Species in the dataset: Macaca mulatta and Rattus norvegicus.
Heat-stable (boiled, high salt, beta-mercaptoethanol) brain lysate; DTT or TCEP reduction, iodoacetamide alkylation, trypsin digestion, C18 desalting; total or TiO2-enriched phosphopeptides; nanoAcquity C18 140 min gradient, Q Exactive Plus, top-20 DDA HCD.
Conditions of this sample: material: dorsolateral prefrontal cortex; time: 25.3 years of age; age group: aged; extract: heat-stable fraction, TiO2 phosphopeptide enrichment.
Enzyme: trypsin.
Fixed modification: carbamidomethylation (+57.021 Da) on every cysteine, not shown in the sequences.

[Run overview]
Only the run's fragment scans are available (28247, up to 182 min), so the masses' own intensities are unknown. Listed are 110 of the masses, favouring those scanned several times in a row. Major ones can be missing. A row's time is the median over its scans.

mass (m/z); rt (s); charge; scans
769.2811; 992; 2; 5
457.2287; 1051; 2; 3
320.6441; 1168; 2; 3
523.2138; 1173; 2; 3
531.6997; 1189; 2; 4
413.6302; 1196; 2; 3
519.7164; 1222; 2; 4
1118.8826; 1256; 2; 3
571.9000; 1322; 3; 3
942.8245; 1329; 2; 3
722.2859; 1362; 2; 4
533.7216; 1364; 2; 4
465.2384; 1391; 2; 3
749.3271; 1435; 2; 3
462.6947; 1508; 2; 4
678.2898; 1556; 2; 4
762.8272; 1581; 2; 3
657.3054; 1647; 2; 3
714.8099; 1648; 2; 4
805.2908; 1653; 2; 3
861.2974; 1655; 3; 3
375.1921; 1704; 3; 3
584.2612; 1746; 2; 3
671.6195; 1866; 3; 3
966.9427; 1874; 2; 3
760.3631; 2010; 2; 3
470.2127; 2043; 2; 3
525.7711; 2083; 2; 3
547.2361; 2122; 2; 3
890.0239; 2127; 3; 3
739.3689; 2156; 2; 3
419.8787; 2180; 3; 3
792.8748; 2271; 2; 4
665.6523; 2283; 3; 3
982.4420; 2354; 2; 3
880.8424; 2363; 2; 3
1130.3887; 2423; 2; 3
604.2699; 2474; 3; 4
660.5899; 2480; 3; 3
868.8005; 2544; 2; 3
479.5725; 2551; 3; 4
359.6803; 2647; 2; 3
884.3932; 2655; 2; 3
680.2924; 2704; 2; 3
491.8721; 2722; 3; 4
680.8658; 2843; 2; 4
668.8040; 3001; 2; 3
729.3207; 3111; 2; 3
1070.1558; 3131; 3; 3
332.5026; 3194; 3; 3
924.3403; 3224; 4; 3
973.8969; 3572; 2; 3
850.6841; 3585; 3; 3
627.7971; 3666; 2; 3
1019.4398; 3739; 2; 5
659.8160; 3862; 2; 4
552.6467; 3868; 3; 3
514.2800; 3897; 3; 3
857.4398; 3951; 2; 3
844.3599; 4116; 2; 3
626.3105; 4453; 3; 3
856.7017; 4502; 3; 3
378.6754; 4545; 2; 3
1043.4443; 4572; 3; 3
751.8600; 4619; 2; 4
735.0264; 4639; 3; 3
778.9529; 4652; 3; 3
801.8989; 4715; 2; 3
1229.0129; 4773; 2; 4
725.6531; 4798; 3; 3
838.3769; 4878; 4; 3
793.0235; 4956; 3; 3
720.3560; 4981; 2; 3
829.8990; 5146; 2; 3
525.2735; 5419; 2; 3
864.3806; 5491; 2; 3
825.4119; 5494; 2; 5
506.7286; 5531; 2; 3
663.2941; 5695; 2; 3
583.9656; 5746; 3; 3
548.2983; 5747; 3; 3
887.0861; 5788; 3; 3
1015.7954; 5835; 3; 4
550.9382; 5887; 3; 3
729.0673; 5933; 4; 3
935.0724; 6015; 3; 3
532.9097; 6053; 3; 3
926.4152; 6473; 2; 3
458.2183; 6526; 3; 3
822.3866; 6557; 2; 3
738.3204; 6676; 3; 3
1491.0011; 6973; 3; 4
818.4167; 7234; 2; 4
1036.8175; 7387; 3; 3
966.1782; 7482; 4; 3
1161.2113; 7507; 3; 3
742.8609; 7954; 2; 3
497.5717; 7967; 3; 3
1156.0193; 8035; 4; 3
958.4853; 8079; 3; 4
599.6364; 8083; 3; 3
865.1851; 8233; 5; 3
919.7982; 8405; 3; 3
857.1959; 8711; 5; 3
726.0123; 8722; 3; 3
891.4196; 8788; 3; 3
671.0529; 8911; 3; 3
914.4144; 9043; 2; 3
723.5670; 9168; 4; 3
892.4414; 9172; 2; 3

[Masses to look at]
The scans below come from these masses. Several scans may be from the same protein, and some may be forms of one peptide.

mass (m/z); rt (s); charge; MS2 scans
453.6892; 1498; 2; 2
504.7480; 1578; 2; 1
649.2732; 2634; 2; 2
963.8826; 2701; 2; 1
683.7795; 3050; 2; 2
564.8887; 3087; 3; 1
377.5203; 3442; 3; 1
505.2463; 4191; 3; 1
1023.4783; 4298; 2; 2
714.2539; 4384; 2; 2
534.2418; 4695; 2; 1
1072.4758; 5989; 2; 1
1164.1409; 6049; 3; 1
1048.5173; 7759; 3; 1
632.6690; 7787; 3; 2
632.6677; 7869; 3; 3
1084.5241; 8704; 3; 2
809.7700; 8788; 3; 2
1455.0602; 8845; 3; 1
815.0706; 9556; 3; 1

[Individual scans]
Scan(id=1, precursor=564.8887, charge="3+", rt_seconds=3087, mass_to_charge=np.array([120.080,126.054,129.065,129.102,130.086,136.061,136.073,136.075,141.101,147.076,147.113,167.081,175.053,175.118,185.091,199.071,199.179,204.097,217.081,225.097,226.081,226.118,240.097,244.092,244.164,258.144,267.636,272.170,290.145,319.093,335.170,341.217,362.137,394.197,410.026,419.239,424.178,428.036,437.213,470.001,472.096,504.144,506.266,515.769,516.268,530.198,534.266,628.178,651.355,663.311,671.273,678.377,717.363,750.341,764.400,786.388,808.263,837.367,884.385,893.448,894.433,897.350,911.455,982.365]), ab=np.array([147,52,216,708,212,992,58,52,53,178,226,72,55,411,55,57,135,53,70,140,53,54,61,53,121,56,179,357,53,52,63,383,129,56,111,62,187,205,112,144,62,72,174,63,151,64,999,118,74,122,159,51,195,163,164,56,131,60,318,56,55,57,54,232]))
Peak labels: 175.118 is y1 | 290.145 is y2 | 437.213 is y3 | 534.266 is y4 | 267.636 is y4 2+ | 663.311 is y5 | 750.341 is y6 | 837.367 is y7 | 671.273 is b7-H3PO4 | 120.080 is Imm-F
Top hit: ERSDS(ph)GGSSSEPFDR (unlikely, 35%); else ERS(ph)DSGGSSSEPFDR (unlikely, 35%); else ERSDSGGS(ph)SSEPFDR (unlikely, 25%)
The site of the modification is ambiguous.
From: Protein PRRC2A (PRRC2A, Q5TM26)

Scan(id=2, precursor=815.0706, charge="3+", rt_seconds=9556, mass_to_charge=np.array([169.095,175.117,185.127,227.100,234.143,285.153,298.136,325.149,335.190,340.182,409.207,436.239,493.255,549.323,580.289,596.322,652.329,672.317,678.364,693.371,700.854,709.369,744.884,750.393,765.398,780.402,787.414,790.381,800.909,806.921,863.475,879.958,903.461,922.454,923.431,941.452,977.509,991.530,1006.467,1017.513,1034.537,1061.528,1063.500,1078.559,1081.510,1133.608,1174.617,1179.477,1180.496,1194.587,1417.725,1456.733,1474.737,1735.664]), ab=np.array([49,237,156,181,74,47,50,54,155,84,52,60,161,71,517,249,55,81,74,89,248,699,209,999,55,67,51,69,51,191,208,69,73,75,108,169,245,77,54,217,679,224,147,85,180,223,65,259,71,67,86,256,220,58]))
Peak labels: 234.143 is y2 | 335.190 is y3 | 436.239 is y4 | 493.255 is y5 | 580.289 is y6 | 693.371 is y7 | 750.393 is y8 | 863.475 is y9 | 977.509 is y10 | 1034.537 is y11 | 1133.608 is y12 | 185.127 is b2 | 672.317 is b7 | 1017.513 is y11-NH3 | 941.452 is b10-H3PO4 | 1179.477 is b12-H2O | 285.153 is internal GNL
Top hit: ALGSDLDSS(ph)LASLVGNLGISGTTSK (possible, 40%); else ALGSDLDS(ph)SLASLVGNLGISGTTSK (possible, 40%); else ALGSDLDSSLAS(ph)LVGNLGISGTTSK (unlikely, 10%); else ALGS(ph)DLDSSLASLVGNLGISGTTSK (unlikely, 5%)
The site of the modification is ambiguous.
From: Clathrin coat assembly protein AP180 (SNAP91, F6VKT2)

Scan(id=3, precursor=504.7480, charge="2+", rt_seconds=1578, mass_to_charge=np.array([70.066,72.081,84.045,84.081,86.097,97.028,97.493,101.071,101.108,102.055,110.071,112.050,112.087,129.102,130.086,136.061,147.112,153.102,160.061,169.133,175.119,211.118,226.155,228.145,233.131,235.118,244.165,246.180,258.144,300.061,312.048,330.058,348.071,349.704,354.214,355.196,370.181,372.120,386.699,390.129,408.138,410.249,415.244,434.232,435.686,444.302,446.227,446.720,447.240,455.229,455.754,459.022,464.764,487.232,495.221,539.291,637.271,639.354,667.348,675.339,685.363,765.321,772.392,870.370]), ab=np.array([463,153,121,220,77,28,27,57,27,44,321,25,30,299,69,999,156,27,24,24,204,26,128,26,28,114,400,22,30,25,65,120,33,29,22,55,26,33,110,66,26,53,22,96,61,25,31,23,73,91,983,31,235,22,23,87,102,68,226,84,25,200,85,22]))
Peak labels: 147.112 is y1 | 244.165 is y2 | 228.145 is b2 | 637.271 is b5 | 765.321 is b6 | 129.102 is y1-H2O | 130.086 is y1-NH3 | 226.155 is y2-H2O | 354.214 is y3-H2O | 355.196 is y3-NH3 | 211.118 is b2-NH3 | 410.249 is b4-H3PO4 | 539.291 is b5-H3PO4 | 667.348 is b6-H3PO4 | 455.754 is p-H3PO4 2+ | 70.066 is Imm-P | 84.045 is Imm-E-H2O | 84.081 is Imm-K-NH3 | 86.097 is Imm-L/I | 101.071 is Imm-Q | 101.108 is Imm-K | 102.055 is Imm-E | 112.087 is Imm-R-NH3
Top hit: ARS(ph)LEQPK (confident, 99%)
From: non-specific serine/threonine protein kinase (SPEG, A0A5F7ZBH6)

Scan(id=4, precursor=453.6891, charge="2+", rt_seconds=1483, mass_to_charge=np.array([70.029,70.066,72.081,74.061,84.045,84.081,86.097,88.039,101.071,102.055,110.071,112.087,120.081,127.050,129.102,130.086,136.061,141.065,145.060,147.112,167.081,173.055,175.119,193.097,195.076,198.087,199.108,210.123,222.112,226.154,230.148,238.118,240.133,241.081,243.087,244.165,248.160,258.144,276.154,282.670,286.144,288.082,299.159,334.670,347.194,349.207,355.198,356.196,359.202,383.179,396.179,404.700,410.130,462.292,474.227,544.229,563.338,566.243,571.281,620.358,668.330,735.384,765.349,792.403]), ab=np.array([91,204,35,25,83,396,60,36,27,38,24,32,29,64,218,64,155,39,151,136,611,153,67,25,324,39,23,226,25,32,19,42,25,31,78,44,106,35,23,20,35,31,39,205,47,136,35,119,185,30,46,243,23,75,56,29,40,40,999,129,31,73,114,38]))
Peak labels: 175.119 is y1 | 359.202 is y3 | 474.227 is y4 | 571.281 is y5 | 286.144 is y5 2+ | 668.330 is y6 | 334.670 is y6 2+ | 141.065 is b2-H3PO4 | 238.118 is b3-H3PO4 | 404.700 is p-H3PO4 2+ | 70.066 is Imm-P | 88.039 is Imm-D | 112.087 is Imm-R-NH3
Top hit: AS(ph)PPDSPR (confident, 99%)
From: Regulating synaptic membrane exocytosis 1 (RIMS1, F6R888)
Likely also present: DGDGTITTK/2 at m/z 454.22, with 147.112 is y1 | 173.055 is b2 | 248.160 is y2 | 288.082 is b3 | 349.207 is y3 | 462.292 is y4 | 563.338 is y5 | 620.358 is y6 | 735.384 is y7 | 792.403 is y8

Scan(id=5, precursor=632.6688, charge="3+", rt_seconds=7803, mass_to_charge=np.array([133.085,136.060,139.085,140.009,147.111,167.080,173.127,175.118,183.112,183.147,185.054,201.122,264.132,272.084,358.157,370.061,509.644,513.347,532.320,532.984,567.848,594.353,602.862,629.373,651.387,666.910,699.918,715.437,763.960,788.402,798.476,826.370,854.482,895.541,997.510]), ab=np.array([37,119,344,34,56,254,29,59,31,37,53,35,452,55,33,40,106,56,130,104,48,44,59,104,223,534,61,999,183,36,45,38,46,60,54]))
Peak labels: 147.111 is y1 | 513.347 is y4 | 895.541 is y7 | 666.910 is y11 2+ | 715.437 is y12 2+ | 763.960 is y13 2+ | 509.644 is y13 3+ | 370.061 is b3 | 798.476 is y14-H3PO4 2+ | 185.054 is b2-H2O | 272.084 is b3-H3PO4
Top hit: SDS(ph)PPAPLRPWVPLRK (likely, 70%); else S(ph)DSPPAPLRPWVPLRK (unlikely, 20%)
The site of the modification is ambiguous.
From: non-specific serine/threonine protein kinase (SPEG, A0A5F7ZBH6)

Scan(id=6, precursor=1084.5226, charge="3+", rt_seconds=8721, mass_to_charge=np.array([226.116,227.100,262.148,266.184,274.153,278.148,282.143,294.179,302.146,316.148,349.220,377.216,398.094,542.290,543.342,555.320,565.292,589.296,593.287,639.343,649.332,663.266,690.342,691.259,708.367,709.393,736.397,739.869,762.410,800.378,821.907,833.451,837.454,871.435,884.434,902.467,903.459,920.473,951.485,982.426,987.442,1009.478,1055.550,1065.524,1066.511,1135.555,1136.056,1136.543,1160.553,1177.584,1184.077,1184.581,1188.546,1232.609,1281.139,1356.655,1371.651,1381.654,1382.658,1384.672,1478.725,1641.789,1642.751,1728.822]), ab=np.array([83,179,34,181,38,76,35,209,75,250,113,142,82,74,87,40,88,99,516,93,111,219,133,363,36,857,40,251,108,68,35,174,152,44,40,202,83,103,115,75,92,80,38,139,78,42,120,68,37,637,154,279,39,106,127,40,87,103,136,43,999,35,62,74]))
Peak labels: 262.148 is y2 | 555.320 is y5 | 709.393 is y7 | 837.454 is y9 | 951.485 is y10 | 1177.584 is y12 | 589.296 is y12 2+ | 1381.654 is y14 | 1478.725 is y15 | 739.869 is y15 2+ | 1641.789 is y16 | 1728.822 is y17 | 1135.555 is y22 2+ | 1184.077 is y23 2+ | 1232.609 is y24 2+ | 1281.139 is y25 2+ | 398.094 is b3 | 691.259 is b6 | 982.426 is b9 | 762.410 is y8-H2O | 1160.553 is y12-NH3 | 593.287 is b6-H3PO4 | 690.342 is b7-H3PO4 | 884.434 is b9-H3PO4 | 663.266 is a6 | 226.116 is internal GAP | 227.100 is internal PE | 294.179 is internal PPV | 302.146 is internal PGF | 542.290 is internal PPYLA | 639.343 is internal PPPYLA | 649.332 is internal PPPPPY | 1184.581 is y23 2+ 13C | 1382.658 is y14 13C
Top hit: S(ph)ETPPVPPPPPYLASYPGFPENGAPGPPVSR (possible, 55%); else SET(ph)PPVPPPPPYLASYPGFPENGAPGPPVSR (unlikely, 35%)
The site of the modification is ambiguous.
From: Protein PRRC2A (PRRC2A, Q5TM26)

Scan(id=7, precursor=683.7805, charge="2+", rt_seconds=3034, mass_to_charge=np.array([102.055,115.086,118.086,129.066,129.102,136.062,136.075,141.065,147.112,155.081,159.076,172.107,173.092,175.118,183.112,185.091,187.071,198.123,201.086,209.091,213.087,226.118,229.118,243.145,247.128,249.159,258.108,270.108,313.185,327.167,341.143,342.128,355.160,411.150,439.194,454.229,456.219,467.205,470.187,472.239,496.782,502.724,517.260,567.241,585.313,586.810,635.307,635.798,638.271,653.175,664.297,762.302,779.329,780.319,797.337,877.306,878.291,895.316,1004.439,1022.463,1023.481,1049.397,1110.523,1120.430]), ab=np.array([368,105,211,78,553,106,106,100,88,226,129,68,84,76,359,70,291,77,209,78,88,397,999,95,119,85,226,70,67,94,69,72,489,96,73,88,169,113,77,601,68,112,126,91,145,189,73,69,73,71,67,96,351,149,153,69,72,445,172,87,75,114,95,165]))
Peak labels: 118.086 is y1 | 247.128 is y2 | 472.239 is y5 | 243.145 is b2 | 895.316 is b8 | 1049.397 is b10 | 1120.430 is b11 | 229.118 is y2-H2O | 454.229 is y5-H2O | 226.118 is b2-NH3 | 456.219 is b5-H3PO4 | 797.337 is b8-H3PO4 | 877.306 is b8-H2O | 878.291 is b8-NH3 | 258.108 is internal GAE | 270.108 is internal DPG | 341.143 is internal DPGA | 342.128 is internal PED | 355.160 is internal PGAE | 567.241 is internal PEDPGA | 102.055 is Imm-E
Top hit: NKGSS(ph)PEDPGAEV (likely, 75%); else NKGS(ph)SPEDPGAEV (unlikely, 20%)
The site of the modification is ambiguous.
From: U5 small nuclear ribonucleoprotein TSSC4 (TSSC4, F6Q7U7)

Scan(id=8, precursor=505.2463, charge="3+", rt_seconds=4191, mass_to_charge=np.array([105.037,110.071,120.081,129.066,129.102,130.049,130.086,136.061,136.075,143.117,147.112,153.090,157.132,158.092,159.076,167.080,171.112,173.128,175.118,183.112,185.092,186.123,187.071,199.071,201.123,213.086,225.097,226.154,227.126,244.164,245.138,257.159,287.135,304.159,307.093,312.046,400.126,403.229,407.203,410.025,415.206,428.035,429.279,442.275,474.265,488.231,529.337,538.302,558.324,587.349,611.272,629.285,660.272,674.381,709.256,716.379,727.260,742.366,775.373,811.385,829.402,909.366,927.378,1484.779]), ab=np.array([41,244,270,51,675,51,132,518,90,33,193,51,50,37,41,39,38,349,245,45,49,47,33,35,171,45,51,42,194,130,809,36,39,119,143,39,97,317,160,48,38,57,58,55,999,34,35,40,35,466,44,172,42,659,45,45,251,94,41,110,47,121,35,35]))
Peak labels: 175.118 is y1 | 304.159 is y2 | 403.229 is y3 | 474.265 is y4 | 587.349 is y5 | 674.381 is y6 | 629.285 is y11 2+ | 257.159 is b2 | 727.260 is b6 | 927.378 is b8 | 158.092 is y1-NH3 | 287.135 is y2-NH3 | 120.081 is b2-H2O 2+ | 709.256 is b6-H2O | 742.366 is b7-H3PO4 | 829.402 is b8-H3PO4 | 909.366 is b8-H2O | 415.206 is b8-H3PO4 2+ | 143.117 is internal AV-CO | 171.112 is internal AV | 173.128 is internal IS-CO | 183.112 is internal IS-H2O | 201.123 is internal IS
Top hit: KQSS(ph)SEISLAVER (possible, 50%); else KQS(ph)SSEISLAVER (unlikely, 35%); else KQSSS(ph)EISLAVER (unlikely, 10%)
The site of the modification is ambiguous.
From: Protein PRRC2A (PRRC2A, Q5TM26)

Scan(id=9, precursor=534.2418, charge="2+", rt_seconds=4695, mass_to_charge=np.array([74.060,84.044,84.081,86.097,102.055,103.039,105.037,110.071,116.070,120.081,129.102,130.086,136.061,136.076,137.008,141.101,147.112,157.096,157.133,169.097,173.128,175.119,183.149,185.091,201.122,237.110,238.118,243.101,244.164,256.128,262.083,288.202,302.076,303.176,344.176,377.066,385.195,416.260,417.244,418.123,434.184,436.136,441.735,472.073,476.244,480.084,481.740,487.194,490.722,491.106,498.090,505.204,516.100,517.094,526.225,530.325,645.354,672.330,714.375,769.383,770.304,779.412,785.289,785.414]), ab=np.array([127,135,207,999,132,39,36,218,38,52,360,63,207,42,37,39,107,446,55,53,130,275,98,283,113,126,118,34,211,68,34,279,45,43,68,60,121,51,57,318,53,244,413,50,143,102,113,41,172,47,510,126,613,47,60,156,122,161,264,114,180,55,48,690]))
Peak labels: 175.119 is y1 | 288.202 is y2 | 417.244 is y3 | 530.325 is y4 | 645.354 is y5 | 490.722 is y8 2+ | 185.091 is b2 | 256.128 is b3 | 714.375 is y6-H3PO4 | 785.414 is y7-H3PO4 | 441.735 is y8-H3PO4 2+ | 238.118 is b3-H2O | 157.096 is a2 | 141.101 is internal PA-CO | 169.097 is internal PA | 84.044 is Imm-E-H2O | 86.097 is Imm-L/I | 102.055 is Imm-E
Top hit: SPAS(ph)DLELR (confident, 99%)
From: non-specific serine/threonine protein kinase (SPEG, A0A5F7ZBH6)

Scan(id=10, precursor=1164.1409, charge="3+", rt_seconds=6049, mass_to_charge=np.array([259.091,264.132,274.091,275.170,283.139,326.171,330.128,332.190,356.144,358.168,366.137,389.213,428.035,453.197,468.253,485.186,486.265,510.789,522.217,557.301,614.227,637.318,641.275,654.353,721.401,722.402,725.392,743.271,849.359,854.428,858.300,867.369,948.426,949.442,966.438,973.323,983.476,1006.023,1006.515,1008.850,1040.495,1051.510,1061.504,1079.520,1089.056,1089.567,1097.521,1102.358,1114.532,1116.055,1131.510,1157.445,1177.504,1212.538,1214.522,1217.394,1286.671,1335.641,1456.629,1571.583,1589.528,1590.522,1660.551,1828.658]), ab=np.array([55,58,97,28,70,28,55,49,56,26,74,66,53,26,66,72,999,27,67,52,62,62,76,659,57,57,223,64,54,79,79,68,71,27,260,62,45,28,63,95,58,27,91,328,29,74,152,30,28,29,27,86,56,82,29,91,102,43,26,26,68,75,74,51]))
Peak labels: 275.170 is y3 | 332.190 is y4 | 389.213 is y5 | 486.265 is y6 | 557.301 is y7 | 654.353 is y8 | 725.392 is y9 | 854.428 is y10 | 983.476 is y11 | 1040.495 is y12 | 1097.521 is y13 | 1212.538 is y14 | 1456.629 is y16 | 1157.445 is y23 2+ | 330.128 is b3 | 1177.504 is b10 | 641.275 is b6-H3PO4 | 867.369 is b8-H3PO4 | 966.438 is b9-H3PO4 | 1079.520 is b10-H3PO4 | 259.091 is internal EE | 283.139 is internal APGG | 326.171 is internal PEV | 356.144 is internal PEE | 485.186 is internal PEEE | 614.227 is internal PEEEE | 743.271 is internal PEEEEE
Top hit: EAELES(ph)PEVIPEEEEEDDEDGGEEAPAPGGAGK (confident, 99%)
From: SURP and G-patch domain containing 2 (SUGP2, F7CNG6)

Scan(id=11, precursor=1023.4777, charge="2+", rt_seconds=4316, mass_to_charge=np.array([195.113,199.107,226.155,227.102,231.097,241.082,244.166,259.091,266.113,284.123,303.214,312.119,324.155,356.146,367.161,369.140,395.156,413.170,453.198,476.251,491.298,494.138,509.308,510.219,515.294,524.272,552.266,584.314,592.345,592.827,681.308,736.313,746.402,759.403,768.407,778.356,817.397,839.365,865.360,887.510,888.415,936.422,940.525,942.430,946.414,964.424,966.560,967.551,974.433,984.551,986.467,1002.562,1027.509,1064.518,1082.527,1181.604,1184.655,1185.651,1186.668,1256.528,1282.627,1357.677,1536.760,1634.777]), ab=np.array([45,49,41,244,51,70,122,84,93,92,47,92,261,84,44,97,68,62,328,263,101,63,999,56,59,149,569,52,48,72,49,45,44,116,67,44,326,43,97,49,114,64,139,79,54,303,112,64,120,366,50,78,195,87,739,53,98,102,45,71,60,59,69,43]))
Peak labels: 244.166 is y2 | 509.308 is y5 | 888.415 is y8 | 1082.527 is y10 | 1181.604 is y11 | 817.397 is y15 2+ | 284.123 is b3 | 413.170 is b4 | 510.219 is b5 | 736.313 is b7 | 865.360 is b8 | 964.424 is b9 | 226.155 is y2-H2O | 592.345 is y6-H3PO4 | 984.551 is y10-H3PO4 | 1064.518 is y10-H2O | 768.407 is y15-H3PO4 2+ | 266.113 is b3-H2O | 395.156 is b4-H2O | 946.414 is b9-H2O | 195.113 is internal PP | 199.107 is internal PT | 227.102 is internal PE | 231.097 is internal EE-CO | 241.082 is internal EE-H2O | 259.091 is internal EE | 324.155 is internal PEP | 356.146 is internal PEE | 453.198 is internal EPPE | 552.266 is internal PPEEV
Top hit: EGPEPPEEVPPPTT(ph)PPAPK (probable, 95%)
From: Protein PRRC2A (PRRC2A, Q5TM26)

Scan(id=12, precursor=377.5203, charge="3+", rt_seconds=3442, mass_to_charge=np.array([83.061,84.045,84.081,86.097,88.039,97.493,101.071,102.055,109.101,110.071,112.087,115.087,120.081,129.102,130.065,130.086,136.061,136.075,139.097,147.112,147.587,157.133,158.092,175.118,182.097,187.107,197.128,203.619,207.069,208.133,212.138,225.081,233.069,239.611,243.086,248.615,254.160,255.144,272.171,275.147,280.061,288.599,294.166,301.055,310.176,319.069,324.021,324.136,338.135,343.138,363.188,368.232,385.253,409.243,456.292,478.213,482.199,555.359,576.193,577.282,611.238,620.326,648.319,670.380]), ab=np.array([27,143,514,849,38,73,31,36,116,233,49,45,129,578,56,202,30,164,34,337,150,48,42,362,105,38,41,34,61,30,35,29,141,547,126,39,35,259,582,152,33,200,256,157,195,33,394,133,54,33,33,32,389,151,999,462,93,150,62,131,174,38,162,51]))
Peak labels: 175.118 is y1 | 272.171 is y2 | 385.253 is y3 | 456.292 is y4 | 555.359 is y5 | 670.380 is y6 | 294.166 is b2 | 147.587 is b2 2+ | 576.193 is b4 | 288.599 is b4 2+ | 338.135 is b5 2+ | 158.092 is y1-NH3 | 254.160 is y2-H2O | 255.144 is y2-NH3 | 368.232 is y3-NH3 | 363.188 is b3-H3PO4 | 182.097 is b3-H3PO4 2+ | 478.213 is b4-H3PO4 | 239.611 is b4-H3PO4 2+ | 577.282 is b5-H3PO4 | 648.319 is b6-H3PO4 | 86.097 is Imm-L/I | 88.039 is Imm-D | 110.071 is Imm-H | 112.087 is Imm-R-NH3
Top hit: RHS(ph)DVALPR (confident, 99%)
From: Regulating synaptic membrane exocytosis 1 (RIMS1, F6R888)

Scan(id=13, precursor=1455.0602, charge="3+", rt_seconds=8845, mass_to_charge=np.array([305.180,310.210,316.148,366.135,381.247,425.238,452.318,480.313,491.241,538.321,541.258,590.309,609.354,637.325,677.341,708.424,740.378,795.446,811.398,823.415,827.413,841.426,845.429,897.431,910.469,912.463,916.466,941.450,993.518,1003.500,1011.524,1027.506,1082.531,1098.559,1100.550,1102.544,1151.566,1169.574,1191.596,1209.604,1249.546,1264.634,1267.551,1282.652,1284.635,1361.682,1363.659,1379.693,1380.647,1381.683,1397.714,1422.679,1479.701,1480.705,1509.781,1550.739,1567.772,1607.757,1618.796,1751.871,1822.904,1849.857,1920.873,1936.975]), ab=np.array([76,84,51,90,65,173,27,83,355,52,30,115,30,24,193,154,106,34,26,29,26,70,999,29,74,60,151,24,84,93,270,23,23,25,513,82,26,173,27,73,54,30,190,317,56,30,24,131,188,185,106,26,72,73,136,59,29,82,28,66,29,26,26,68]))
Peak labels: no assignments
Top hit: not identified

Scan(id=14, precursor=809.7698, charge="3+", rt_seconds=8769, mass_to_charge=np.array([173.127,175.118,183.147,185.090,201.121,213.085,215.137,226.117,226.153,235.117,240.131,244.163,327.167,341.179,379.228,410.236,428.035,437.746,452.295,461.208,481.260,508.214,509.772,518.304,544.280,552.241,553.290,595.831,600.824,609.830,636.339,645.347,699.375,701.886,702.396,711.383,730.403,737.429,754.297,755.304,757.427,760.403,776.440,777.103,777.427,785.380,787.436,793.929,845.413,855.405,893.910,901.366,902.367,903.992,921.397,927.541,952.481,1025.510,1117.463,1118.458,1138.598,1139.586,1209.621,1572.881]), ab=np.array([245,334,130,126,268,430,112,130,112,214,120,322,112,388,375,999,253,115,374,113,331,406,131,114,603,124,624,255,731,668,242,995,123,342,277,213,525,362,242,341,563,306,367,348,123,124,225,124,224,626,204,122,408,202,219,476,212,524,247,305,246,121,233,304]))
Peak labels: 244.163 is y2 | 508.214 is y4 | 855.405 is y7 | 1025.510 is y9 | 1138.598 is y10 | 1209.621 is y11 | 452.295 is b4 | 737.429 is b7 | 437.746 is b8 2+ | 481.260 is b9 2+ | 509.772 is b10 2+ | 553.290 is b11 2+ | 609.830 is b12 2+ | 645.347 is b13 2+ | 701.886 is b14 2+ | 730.403 is b15 2+ | 1572.881 is b16 | 903.992 is b18 2+ | 226.153 is y2-H2O | 410.236 is y4-H3PO4 | 757.427 is y7-H3PO4 | 927.541 is y9-H3PO4 | 544.280 is b11-H2O 2+ | 600.824 is b12-H2O 2+ | 636.339 is b13-H2O 2+ | 777.103 is p-H3PO4 3+ | 173.127 is internal SL-CO | 201.121 is internal SL | 235.117 is internal PH
Top hit: RVPVPTSHSGSLALGLPHLPS(ph)PK (confident, 99%)
From: Coiled-coil domain containing 28B (EGK_00500, F6WW92)

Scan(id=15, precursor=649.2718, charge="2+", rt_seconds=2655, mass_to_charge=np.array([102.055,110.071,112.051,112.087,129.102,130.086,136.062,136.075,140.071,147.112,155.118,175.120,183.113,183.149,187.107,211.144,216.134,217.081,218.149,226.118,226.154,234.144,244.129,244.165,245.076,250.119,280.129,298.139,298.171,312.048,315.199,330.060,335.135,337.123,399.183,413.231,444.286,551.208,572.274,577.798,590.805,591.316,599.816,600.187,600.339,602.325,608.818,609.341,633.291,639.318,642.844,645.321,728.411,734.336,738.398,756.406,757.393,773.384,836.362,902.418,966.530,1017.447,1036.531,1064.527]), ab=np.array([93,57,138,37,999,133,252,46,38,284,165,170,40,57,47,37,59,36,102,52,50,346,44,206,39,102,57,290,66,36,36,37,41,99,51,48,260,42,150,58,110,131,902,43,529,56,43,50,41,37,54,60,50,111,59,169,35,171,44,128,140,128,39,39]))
Peak labels: 147.112 is y1 | 244.165 is y2 | 315.199 is y3 | 645.321 is y6 | 773.384 is y8 | 902.418 is y9 | 1017.447 is y10 | 129.102 is y1-H2O | 130.086 is y1-NH3 | 226.154 is y2-H2O | 183.113 is b2-H3PO4 | 298.139 is b3-H3PO4 | 102.055 is Imm-E
Top hit: S(ph)LDEGASQDAPK (probable, 90%)
From: RNA exonuclease 1 homolog (REXO1, A0A5F7ZZB4)

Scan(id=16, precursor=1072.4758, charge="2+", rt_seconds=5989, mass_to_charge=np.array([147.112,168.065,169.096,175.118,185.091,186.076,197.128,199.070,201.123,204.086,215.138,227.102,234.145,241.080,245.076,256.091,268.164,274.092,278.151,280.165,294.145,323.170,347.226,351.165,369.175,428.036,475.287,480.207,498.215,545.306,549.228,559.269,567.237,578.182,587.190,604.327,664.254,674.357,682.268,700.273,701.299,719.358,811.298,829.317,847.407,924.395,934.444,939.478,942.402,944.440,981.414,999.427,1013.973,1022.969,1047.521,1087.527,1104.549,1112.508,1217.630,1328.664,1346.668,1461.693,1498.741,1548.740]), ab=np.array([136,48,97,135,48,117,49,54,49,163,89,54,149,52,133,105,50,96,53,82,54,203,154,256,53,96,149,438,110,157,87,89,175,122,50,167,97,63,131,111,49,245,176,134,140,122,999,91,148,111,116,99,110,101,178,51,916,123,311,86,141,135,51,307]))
Peak labels: 147.112 is y1 | 234.145 is y2 | 347.226 is y3 | 475.287 is y4 | 604.327 is y5 | 719.358 is y6 | 847.407 is y7 | 934.444 is y8 | 1047.521 is y9 | 1104.549 is y10 | 1217.630 is y11 | 1346.668 is y12 | 1461.693 is y13 | 1548.740 is y14 | 1087.527 is y10-NH3 | 1328.664 is y12-H2O | 369.175 is b4-H3PO4 | 498.215 is b5-H3PO4 | 578.182 is b5-H2O | 700.273 is b7-H3PO4 | 829.317 is b8-H3PO4 | 942.402 is b9-H3PO4 | 999.427 is b10-H3PO4 | 1112.508 is b11-H3PO4 | 215.138 is a2 | 201.123 is internal IS | 245.076 is internal DE
Top hit: ELS(ph)GESDELGISQDEQLSK (probable, 90%)
From: SH3 domain-containing kinase-binding protein 1 (SH3KBP1, F7B4U6)

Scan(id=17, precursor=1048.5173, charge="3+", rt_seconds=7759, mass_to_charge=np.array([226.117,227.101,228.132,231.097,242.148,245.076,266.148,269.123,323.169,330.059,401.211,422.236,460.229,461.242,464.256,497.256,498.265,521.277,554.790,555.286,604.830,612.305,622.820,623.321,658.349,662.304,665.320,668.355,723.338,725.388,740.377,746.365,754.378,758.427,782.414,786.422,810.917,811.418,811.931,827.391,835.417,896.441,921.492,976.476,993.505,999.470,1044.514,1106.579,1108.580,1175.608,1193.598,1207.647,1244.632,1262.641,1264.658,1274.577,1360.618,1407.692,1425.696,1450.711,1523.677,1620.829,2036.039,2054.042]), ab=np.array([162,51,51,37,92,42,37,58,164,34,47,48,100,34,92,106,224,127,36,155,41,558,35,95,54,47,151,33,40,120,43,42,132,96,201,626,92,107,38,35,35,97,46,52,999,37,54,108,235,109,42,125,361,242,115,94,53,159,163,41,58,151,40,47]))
Peak labels: 401.211 is y3 | 498.265 is y4 | 555.286 is y5 | 612.305 is y6 | 725.388 is y7 | 782.414 is y8 | 896.441 is y9 | 993.505 is y10 | 497.256 is y10 2+ | 1106.579 is y11 | 1360.618 is y13 | 1523.677 is y14 | 228.132 is b2 | 464.256 is b4 | 521.277 is b5 | 786.422 is b8 | 1108.580 is b11 | 554.790 is b11 2+ | 1207.647 is b12 | 1264.658 is b13 | 668.355 is b14 2+ | 1450.711 is b15 | 754.378 is b16 2+ | 1620.829 is b17 | 810.917 is b17 2+ | 976.476 is y10-NH3 | 1175.608 is y12-H3PO4 | 1262.641 is y13-H3PO4 | 1425.696 is y14-H3PO4 | 758.427 is a8 | 226.117 is internal PQ | 227.101 is internal PE | 266.148 is internal PPA | 269.123 is internal PNG | 323.169 is internal PPQ | 422.236 is internal PPQV | 811.418 is b17 2+ 13C
Top hit: NLVHGPPAPPQVGADGLYSS(ph)LPNGLGGPPER (likely, 70%); else NLVHGPPAPPQVGADGLYS(ph)SLPNGLGGPPER (unlikely, 30%)
The site of the modification is ambiguous.
From: PH and SEC7 domain-containing protein 1 (PSD, H9FX94)

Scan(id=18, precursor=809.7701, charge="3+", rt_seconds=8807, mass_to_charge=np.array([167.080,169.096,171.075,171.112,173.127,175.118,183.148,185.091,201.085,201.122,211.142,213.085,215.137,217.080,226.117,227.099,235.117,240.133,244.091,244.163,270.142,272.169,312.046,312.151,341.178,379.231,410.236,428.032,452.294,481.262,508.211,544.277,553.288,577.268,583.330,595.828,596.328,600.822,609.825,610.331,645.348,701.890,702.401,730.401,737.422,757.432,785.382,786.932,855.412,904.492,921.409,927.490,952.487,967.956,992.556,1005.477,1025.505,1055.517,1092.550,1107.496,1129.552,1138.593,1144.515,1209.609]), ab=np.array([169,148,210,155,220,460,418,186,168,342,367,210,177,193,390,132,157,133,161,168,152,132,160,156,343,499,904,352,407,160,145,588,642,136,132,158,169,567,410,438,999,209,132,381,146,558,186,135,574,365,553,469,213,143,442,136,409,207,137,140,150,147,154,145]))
The same precursor as scan 14. The peaks in common include that scan's b14 2+, b15 2+, y2, y4, y7, y9, y10 and y11.
Peak labels: 244.163 is y2 | 508.211 is y4 | 855.412 is y7 | 1025.505 is y9 | 1138.593 is y10 | 1209.609 is y11 | 452.294 is b4 | 737.422 is b7 | 481.262 is b9 2+ | 553.288 is b11 2+ | 609.825 is b12 2+ | 645.348 is b13 2+ | 701.890 is b14 2+ | 730.401 is b15 2+ | 786.932 is b16 2+ | 1092.550 is b21 2+ | 410.236 is y4-H3PO4 | 757.432 is y7-H3PO4 | 544.277 is b11-H2O 2+ | 600.822 is b12-H2O 2+ | 171.112 is internal LG | 173.127 is internal SL-CO | 183.148 is internal LP-CO | 201.122 is internal SL | 211.142 is internal LP | 235.117 is internal PH | 610.331 is b12 2+ 13C
Top hit: RVPVPTSHSGSLALGLPHLPS(ph)PK (confident, 99%)
From: Coiled-coil domain containing 28B (EGK_00500, F6WW92)

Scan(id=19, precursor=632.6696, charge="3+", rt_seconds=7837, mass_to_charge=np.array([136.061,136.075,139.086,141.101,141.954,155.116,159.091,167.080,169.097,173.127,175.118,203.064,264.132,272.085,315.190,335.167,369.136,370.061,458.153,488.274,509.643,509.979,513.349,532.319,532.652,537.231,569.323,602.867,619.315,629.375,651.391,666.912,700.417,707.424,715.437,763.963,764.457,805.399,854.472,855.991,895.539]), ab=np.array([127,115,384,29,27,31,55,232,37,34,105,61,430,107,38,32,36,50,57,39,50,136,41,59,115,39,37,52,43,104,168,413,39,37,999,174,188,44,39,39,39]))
Peak labels: 513.349 is y4 | 895.539 is y7 | 666.912 is y11 2+ | 715.437 is y12 2+ | 763.963 is y13 2+ | 509.643 is y13 3+ | 203.064 is b2 | 370.061 is b3 | 855.991 is y15-H3PO4 2+ | 272.085 is b3-H3PO4 | 369.136 is b4-H3PO4 | 537.231 is b6-H3PO4 | 141.101 is internal PA-CO | 169.097 is internal PA | 159.091 is Imm-W | 764.457 is y13 2+ 13C
Top hit: SDS(ph)PPAPLRPWVPLRK (probable, 95%)
From: non-specific serine/threonine protein kinase (SPEG, A0A5F7ZBH6)

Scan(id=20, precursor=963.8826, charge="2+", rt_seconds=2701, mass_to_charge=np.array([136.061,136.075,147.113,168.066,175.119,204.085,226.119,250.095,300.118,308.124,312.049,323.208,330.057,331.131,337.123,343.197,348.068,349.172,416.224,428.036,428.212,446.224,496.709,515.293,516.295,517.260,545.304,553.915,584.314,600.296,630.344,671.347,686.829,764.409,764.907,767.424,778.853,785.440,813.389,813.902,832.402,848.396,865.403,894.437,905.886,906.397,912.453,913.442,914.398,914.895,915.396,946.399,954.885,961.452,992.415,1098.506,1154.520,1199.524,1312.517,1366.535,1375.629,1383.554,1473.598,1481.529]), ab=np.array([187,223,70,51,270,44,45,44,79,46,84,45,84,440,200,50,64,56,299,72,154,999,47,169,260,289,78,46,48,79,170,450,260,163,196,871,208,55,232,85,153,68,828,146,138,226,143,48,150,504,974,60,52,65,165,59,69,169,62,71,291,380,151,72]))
Peak labels: 147.113 is y1 | 349.172 is y3 | 446.224 is y4 | 517.260 is y5 | 630.344 is y6 | 832.402 is y8 | 961.452 is y9 | 1098.506 is y10 | 1481.529 is b14 | 428.212 is y4-H2O | 1312.517 is b13-H3PO4 | 1383.554 is b14-H3PO4 | 914.895 is p-H3PO4 2+ | 954.885 is p-H2O 2+ | 300.118 is internal PSD | 915.396 is p-H3PO4 2+ 13C
Top hit: GSETGSET(ph)HESDLAPSDK (possible, 45%); else GSET(ph)GSETHESDLAPSDK (unlikely, 20%); else GSETGS(ph)ETHESDLAPSDK (unlikely, 10%); else GS(ph)ETGSETHESDLAPSDK (unlikely, 10%)
The site of the modification is ambiguous.
From: Protein PRRC2A (PRRC2A, Q5TM26)

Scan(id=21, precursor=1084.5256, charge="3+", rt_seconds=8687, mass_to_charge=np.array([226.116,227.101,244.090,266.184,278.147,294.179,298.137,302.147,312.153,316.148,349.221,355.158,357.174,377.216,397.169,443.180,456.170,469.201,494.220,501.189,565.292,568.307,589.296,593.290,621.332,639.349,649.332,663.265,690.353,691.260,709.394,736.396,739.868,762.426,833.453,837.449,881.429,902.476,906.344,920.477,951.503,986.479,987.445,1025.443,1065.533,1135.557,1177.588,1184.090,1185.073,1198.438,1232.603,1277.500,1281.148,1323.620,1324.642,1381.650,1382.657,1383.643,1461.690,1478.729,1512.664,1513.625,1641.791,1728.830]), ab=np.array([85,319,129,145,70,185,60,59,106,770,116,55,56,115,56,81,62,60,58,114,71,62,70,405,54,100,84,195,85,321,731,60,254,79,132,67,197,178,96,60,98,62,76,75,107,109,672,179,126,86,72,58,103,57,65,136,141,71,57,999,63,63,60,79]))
Peak labels: 709.394 is y7 | 837.449 is y9 | 951.503 is y10 | 1177.588 is y12 | 589.296 is y12 2+ | 1324.642 is y13 | 1381.650 is y14 | 1478.729 is y15 | 739.868 is y15 2+ | 1641.791 is y16 | 1728.830 is y17 | 1135.557 is y22 2+ | 1184.090 is y23 2+ | 1232.603 is y24 2+ | 1281.148 is y25 2+ | 691.260 is b6 | 762.426 is y8-H2O | 1461.690 is y15-NH3 | 397.169 is b4-H3PO4 | 494.220 is b5-H3PO4 | 593.290 is b6-H3PO4 | 690.353 is b7-H3PO4 | 226.116 is internal GAP | 227.101 is internal PE | 244.090 is internal EN | 294.179 is internal PPV | 302.147 is internal PGF | 469.201 is internal PENGA | 568.307 is internal PPPYL | 639.349 is internal PPPYLA | 649.332 is internal PPPPPY | 1382.657 is y14 13C
Top hit: SET(ph)PPVPPPPPYLASYPGFPENGAPGPPVSR (possible, 50%); else S(ph)ETPPVPPPPPYLASYPGFPENGAPGPPVSR (possible, 40%)
The site of the modification is ambiguous.
From: Protein PRRC2A (PRRC2A, Q5TM26)

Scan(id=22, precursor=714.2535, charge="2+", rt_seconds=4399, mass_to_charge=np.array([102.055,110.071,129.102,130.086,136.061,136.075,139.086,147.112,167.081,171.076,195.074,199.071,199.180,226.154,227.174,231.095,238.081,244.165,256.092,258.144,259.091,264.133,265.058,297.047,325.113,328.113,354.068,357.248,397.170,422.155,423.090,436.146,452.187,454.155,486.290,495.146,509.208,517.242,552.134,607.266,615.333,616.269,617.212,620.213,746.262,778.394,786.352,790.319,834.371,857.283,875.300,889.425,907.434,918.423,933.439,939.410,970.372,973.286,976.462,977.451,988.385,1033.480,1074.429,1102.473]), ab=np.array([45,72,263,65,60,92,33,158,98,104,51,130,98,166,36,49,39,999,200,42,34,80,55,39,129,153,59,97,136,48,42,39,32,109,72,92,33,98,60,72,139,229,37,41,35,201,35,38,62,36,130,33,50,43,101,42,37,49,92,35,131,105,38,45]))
Peak labels: 147.112 is y1 | 244.165 is y2 | 357.248 is y3 | 486.290 is y4 | 615.333 is y5 | 778.394 is y6 | 907.434 is y7 | 1074.429 is y8 | 297.047 is b2 | 354.068 is b3 | 129.102 is y1-H2O | 130.086 is y1-NH3 | 226.154 is y2-H2O | 889.425 is y7-H2O | 976.462 is y8-H3PO4 | 1033.480 is y9-H3PO4 | 517.242 is y9-H3PO4 2+ | 199.071 is b2-H3PO4 | 256.092 is b3-H3PO4 | 423.090 is b4-H3PO4 | 552.134 is b5-H3PO4 | 973.286 is b8-H3PO4 | 231.095 is internal EE-CO | 259.091 is internal EE | 422.155 is internal EYE | 102.055 is Imm-E | 136.075 is Imm-Y
Top hit: S(ph)EGS(ph)EYEEIPK (possible, 50%); else S(ph)EGS(ph)EYEELPK (possible, 50%)
I/L variants: identical fragment masses.
From: Protein PRRC2A (PRRC2A, Q5TM26)

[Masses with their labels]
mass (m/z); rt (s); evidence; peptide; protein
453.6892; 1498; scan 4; AS(ph)PPDSPR; RIMS1
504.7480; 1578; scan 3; ARS(ph)LEQPK; SPEG
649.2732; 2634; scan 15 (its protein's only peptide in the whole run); S(ph)LDEGASQDAPK; REXO1 (rests on one peptide)
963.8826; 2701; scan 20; GSETGSET(ph)HESDLAPSDK (site uncertain); PRRC2A
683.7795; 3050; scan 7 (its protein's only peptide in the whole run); NKGSS(ph)PEDPGAEV (site uncertain); TSSC4 (rests on one peptide)
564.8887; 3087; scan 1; ERSDS(ph)GGSSSEPFDR (site uncertain); PRRC2A
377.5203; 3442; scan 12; RHS(ph)DVALPR; RIMS1
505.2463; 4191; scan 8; KQSS(ph)SEISLAVER (site uncertain); PRRC2A
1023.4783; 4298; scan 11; EGPEPPEEVPPPTT(ph)PPAPK; PRRC2A
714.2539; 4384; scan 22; S(ph)EGS(ph)EYEEIPK (I or L uncertain); PRRC2A
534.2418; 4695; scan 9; SPAS(ph)DLELR; SPEG
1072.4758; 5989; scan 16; ELS(ph)GESDELGISQDEQLSK; SH3KBP1
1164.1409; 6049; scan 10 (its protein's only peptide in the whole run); EAELES(ph)PEVIPEEEEEDDEDGGEEAPAPGGAGK; SUGP2 (rests on one peptide)
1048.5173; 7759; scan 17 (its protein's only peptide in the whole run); NLVHGPPAPPQVGADGLYSS(ph)LPNGLGGPPER (site uncertain); PSD (rests on one peptide)
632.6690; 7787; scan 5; SDS(ph)PPAPLRPWVPLRK (site uncertain); SPEG
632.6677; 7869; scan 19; SDS(ph)PPAPLRPWVPLRK; SPEG
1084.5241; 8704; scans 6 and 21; S(ph)ETPPVPPPPPYLASYPGFPENGAPGPPVSR (site uncertain); PRRC2A
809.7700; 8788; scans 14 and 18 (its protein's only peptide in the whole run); RVPVPTSHSGSLALGLPHLPS(ph)PK; Coiled-coil domain containing 28B (F6WW92) (rests on one peptide)
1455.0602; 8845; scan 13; unknown; -
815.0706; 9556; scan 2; ALGSDLDSS(ph)LASLVGNLGISGTTSK (site uncertain); SNAP91

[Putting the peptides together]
- Scans 1, 6, 8, 11, 20, 21 and 22: 6 peptides of Protein PRRC2A (PRRC2A, Q5TM26). These scans cover residues 454-466, 597-615, 757-771, 823-853, 1092-1102 and 1108-1125 of its 2160 residues.
- Scans 3, 5, 9 and 19: 3 peptides of non-specific serine/threonine protein kinase (SPEG, A0A5F7ZBH6). These scans cover residues 386-409 and 454-462 of its 3205 residues.
- Scans 4 and 12: 2 peptides of Regulating synaptic membrane exocytosis 1 (RIMS1, F6R888). These scans cover residues 389-397 and 419-426 of its 1692 residues.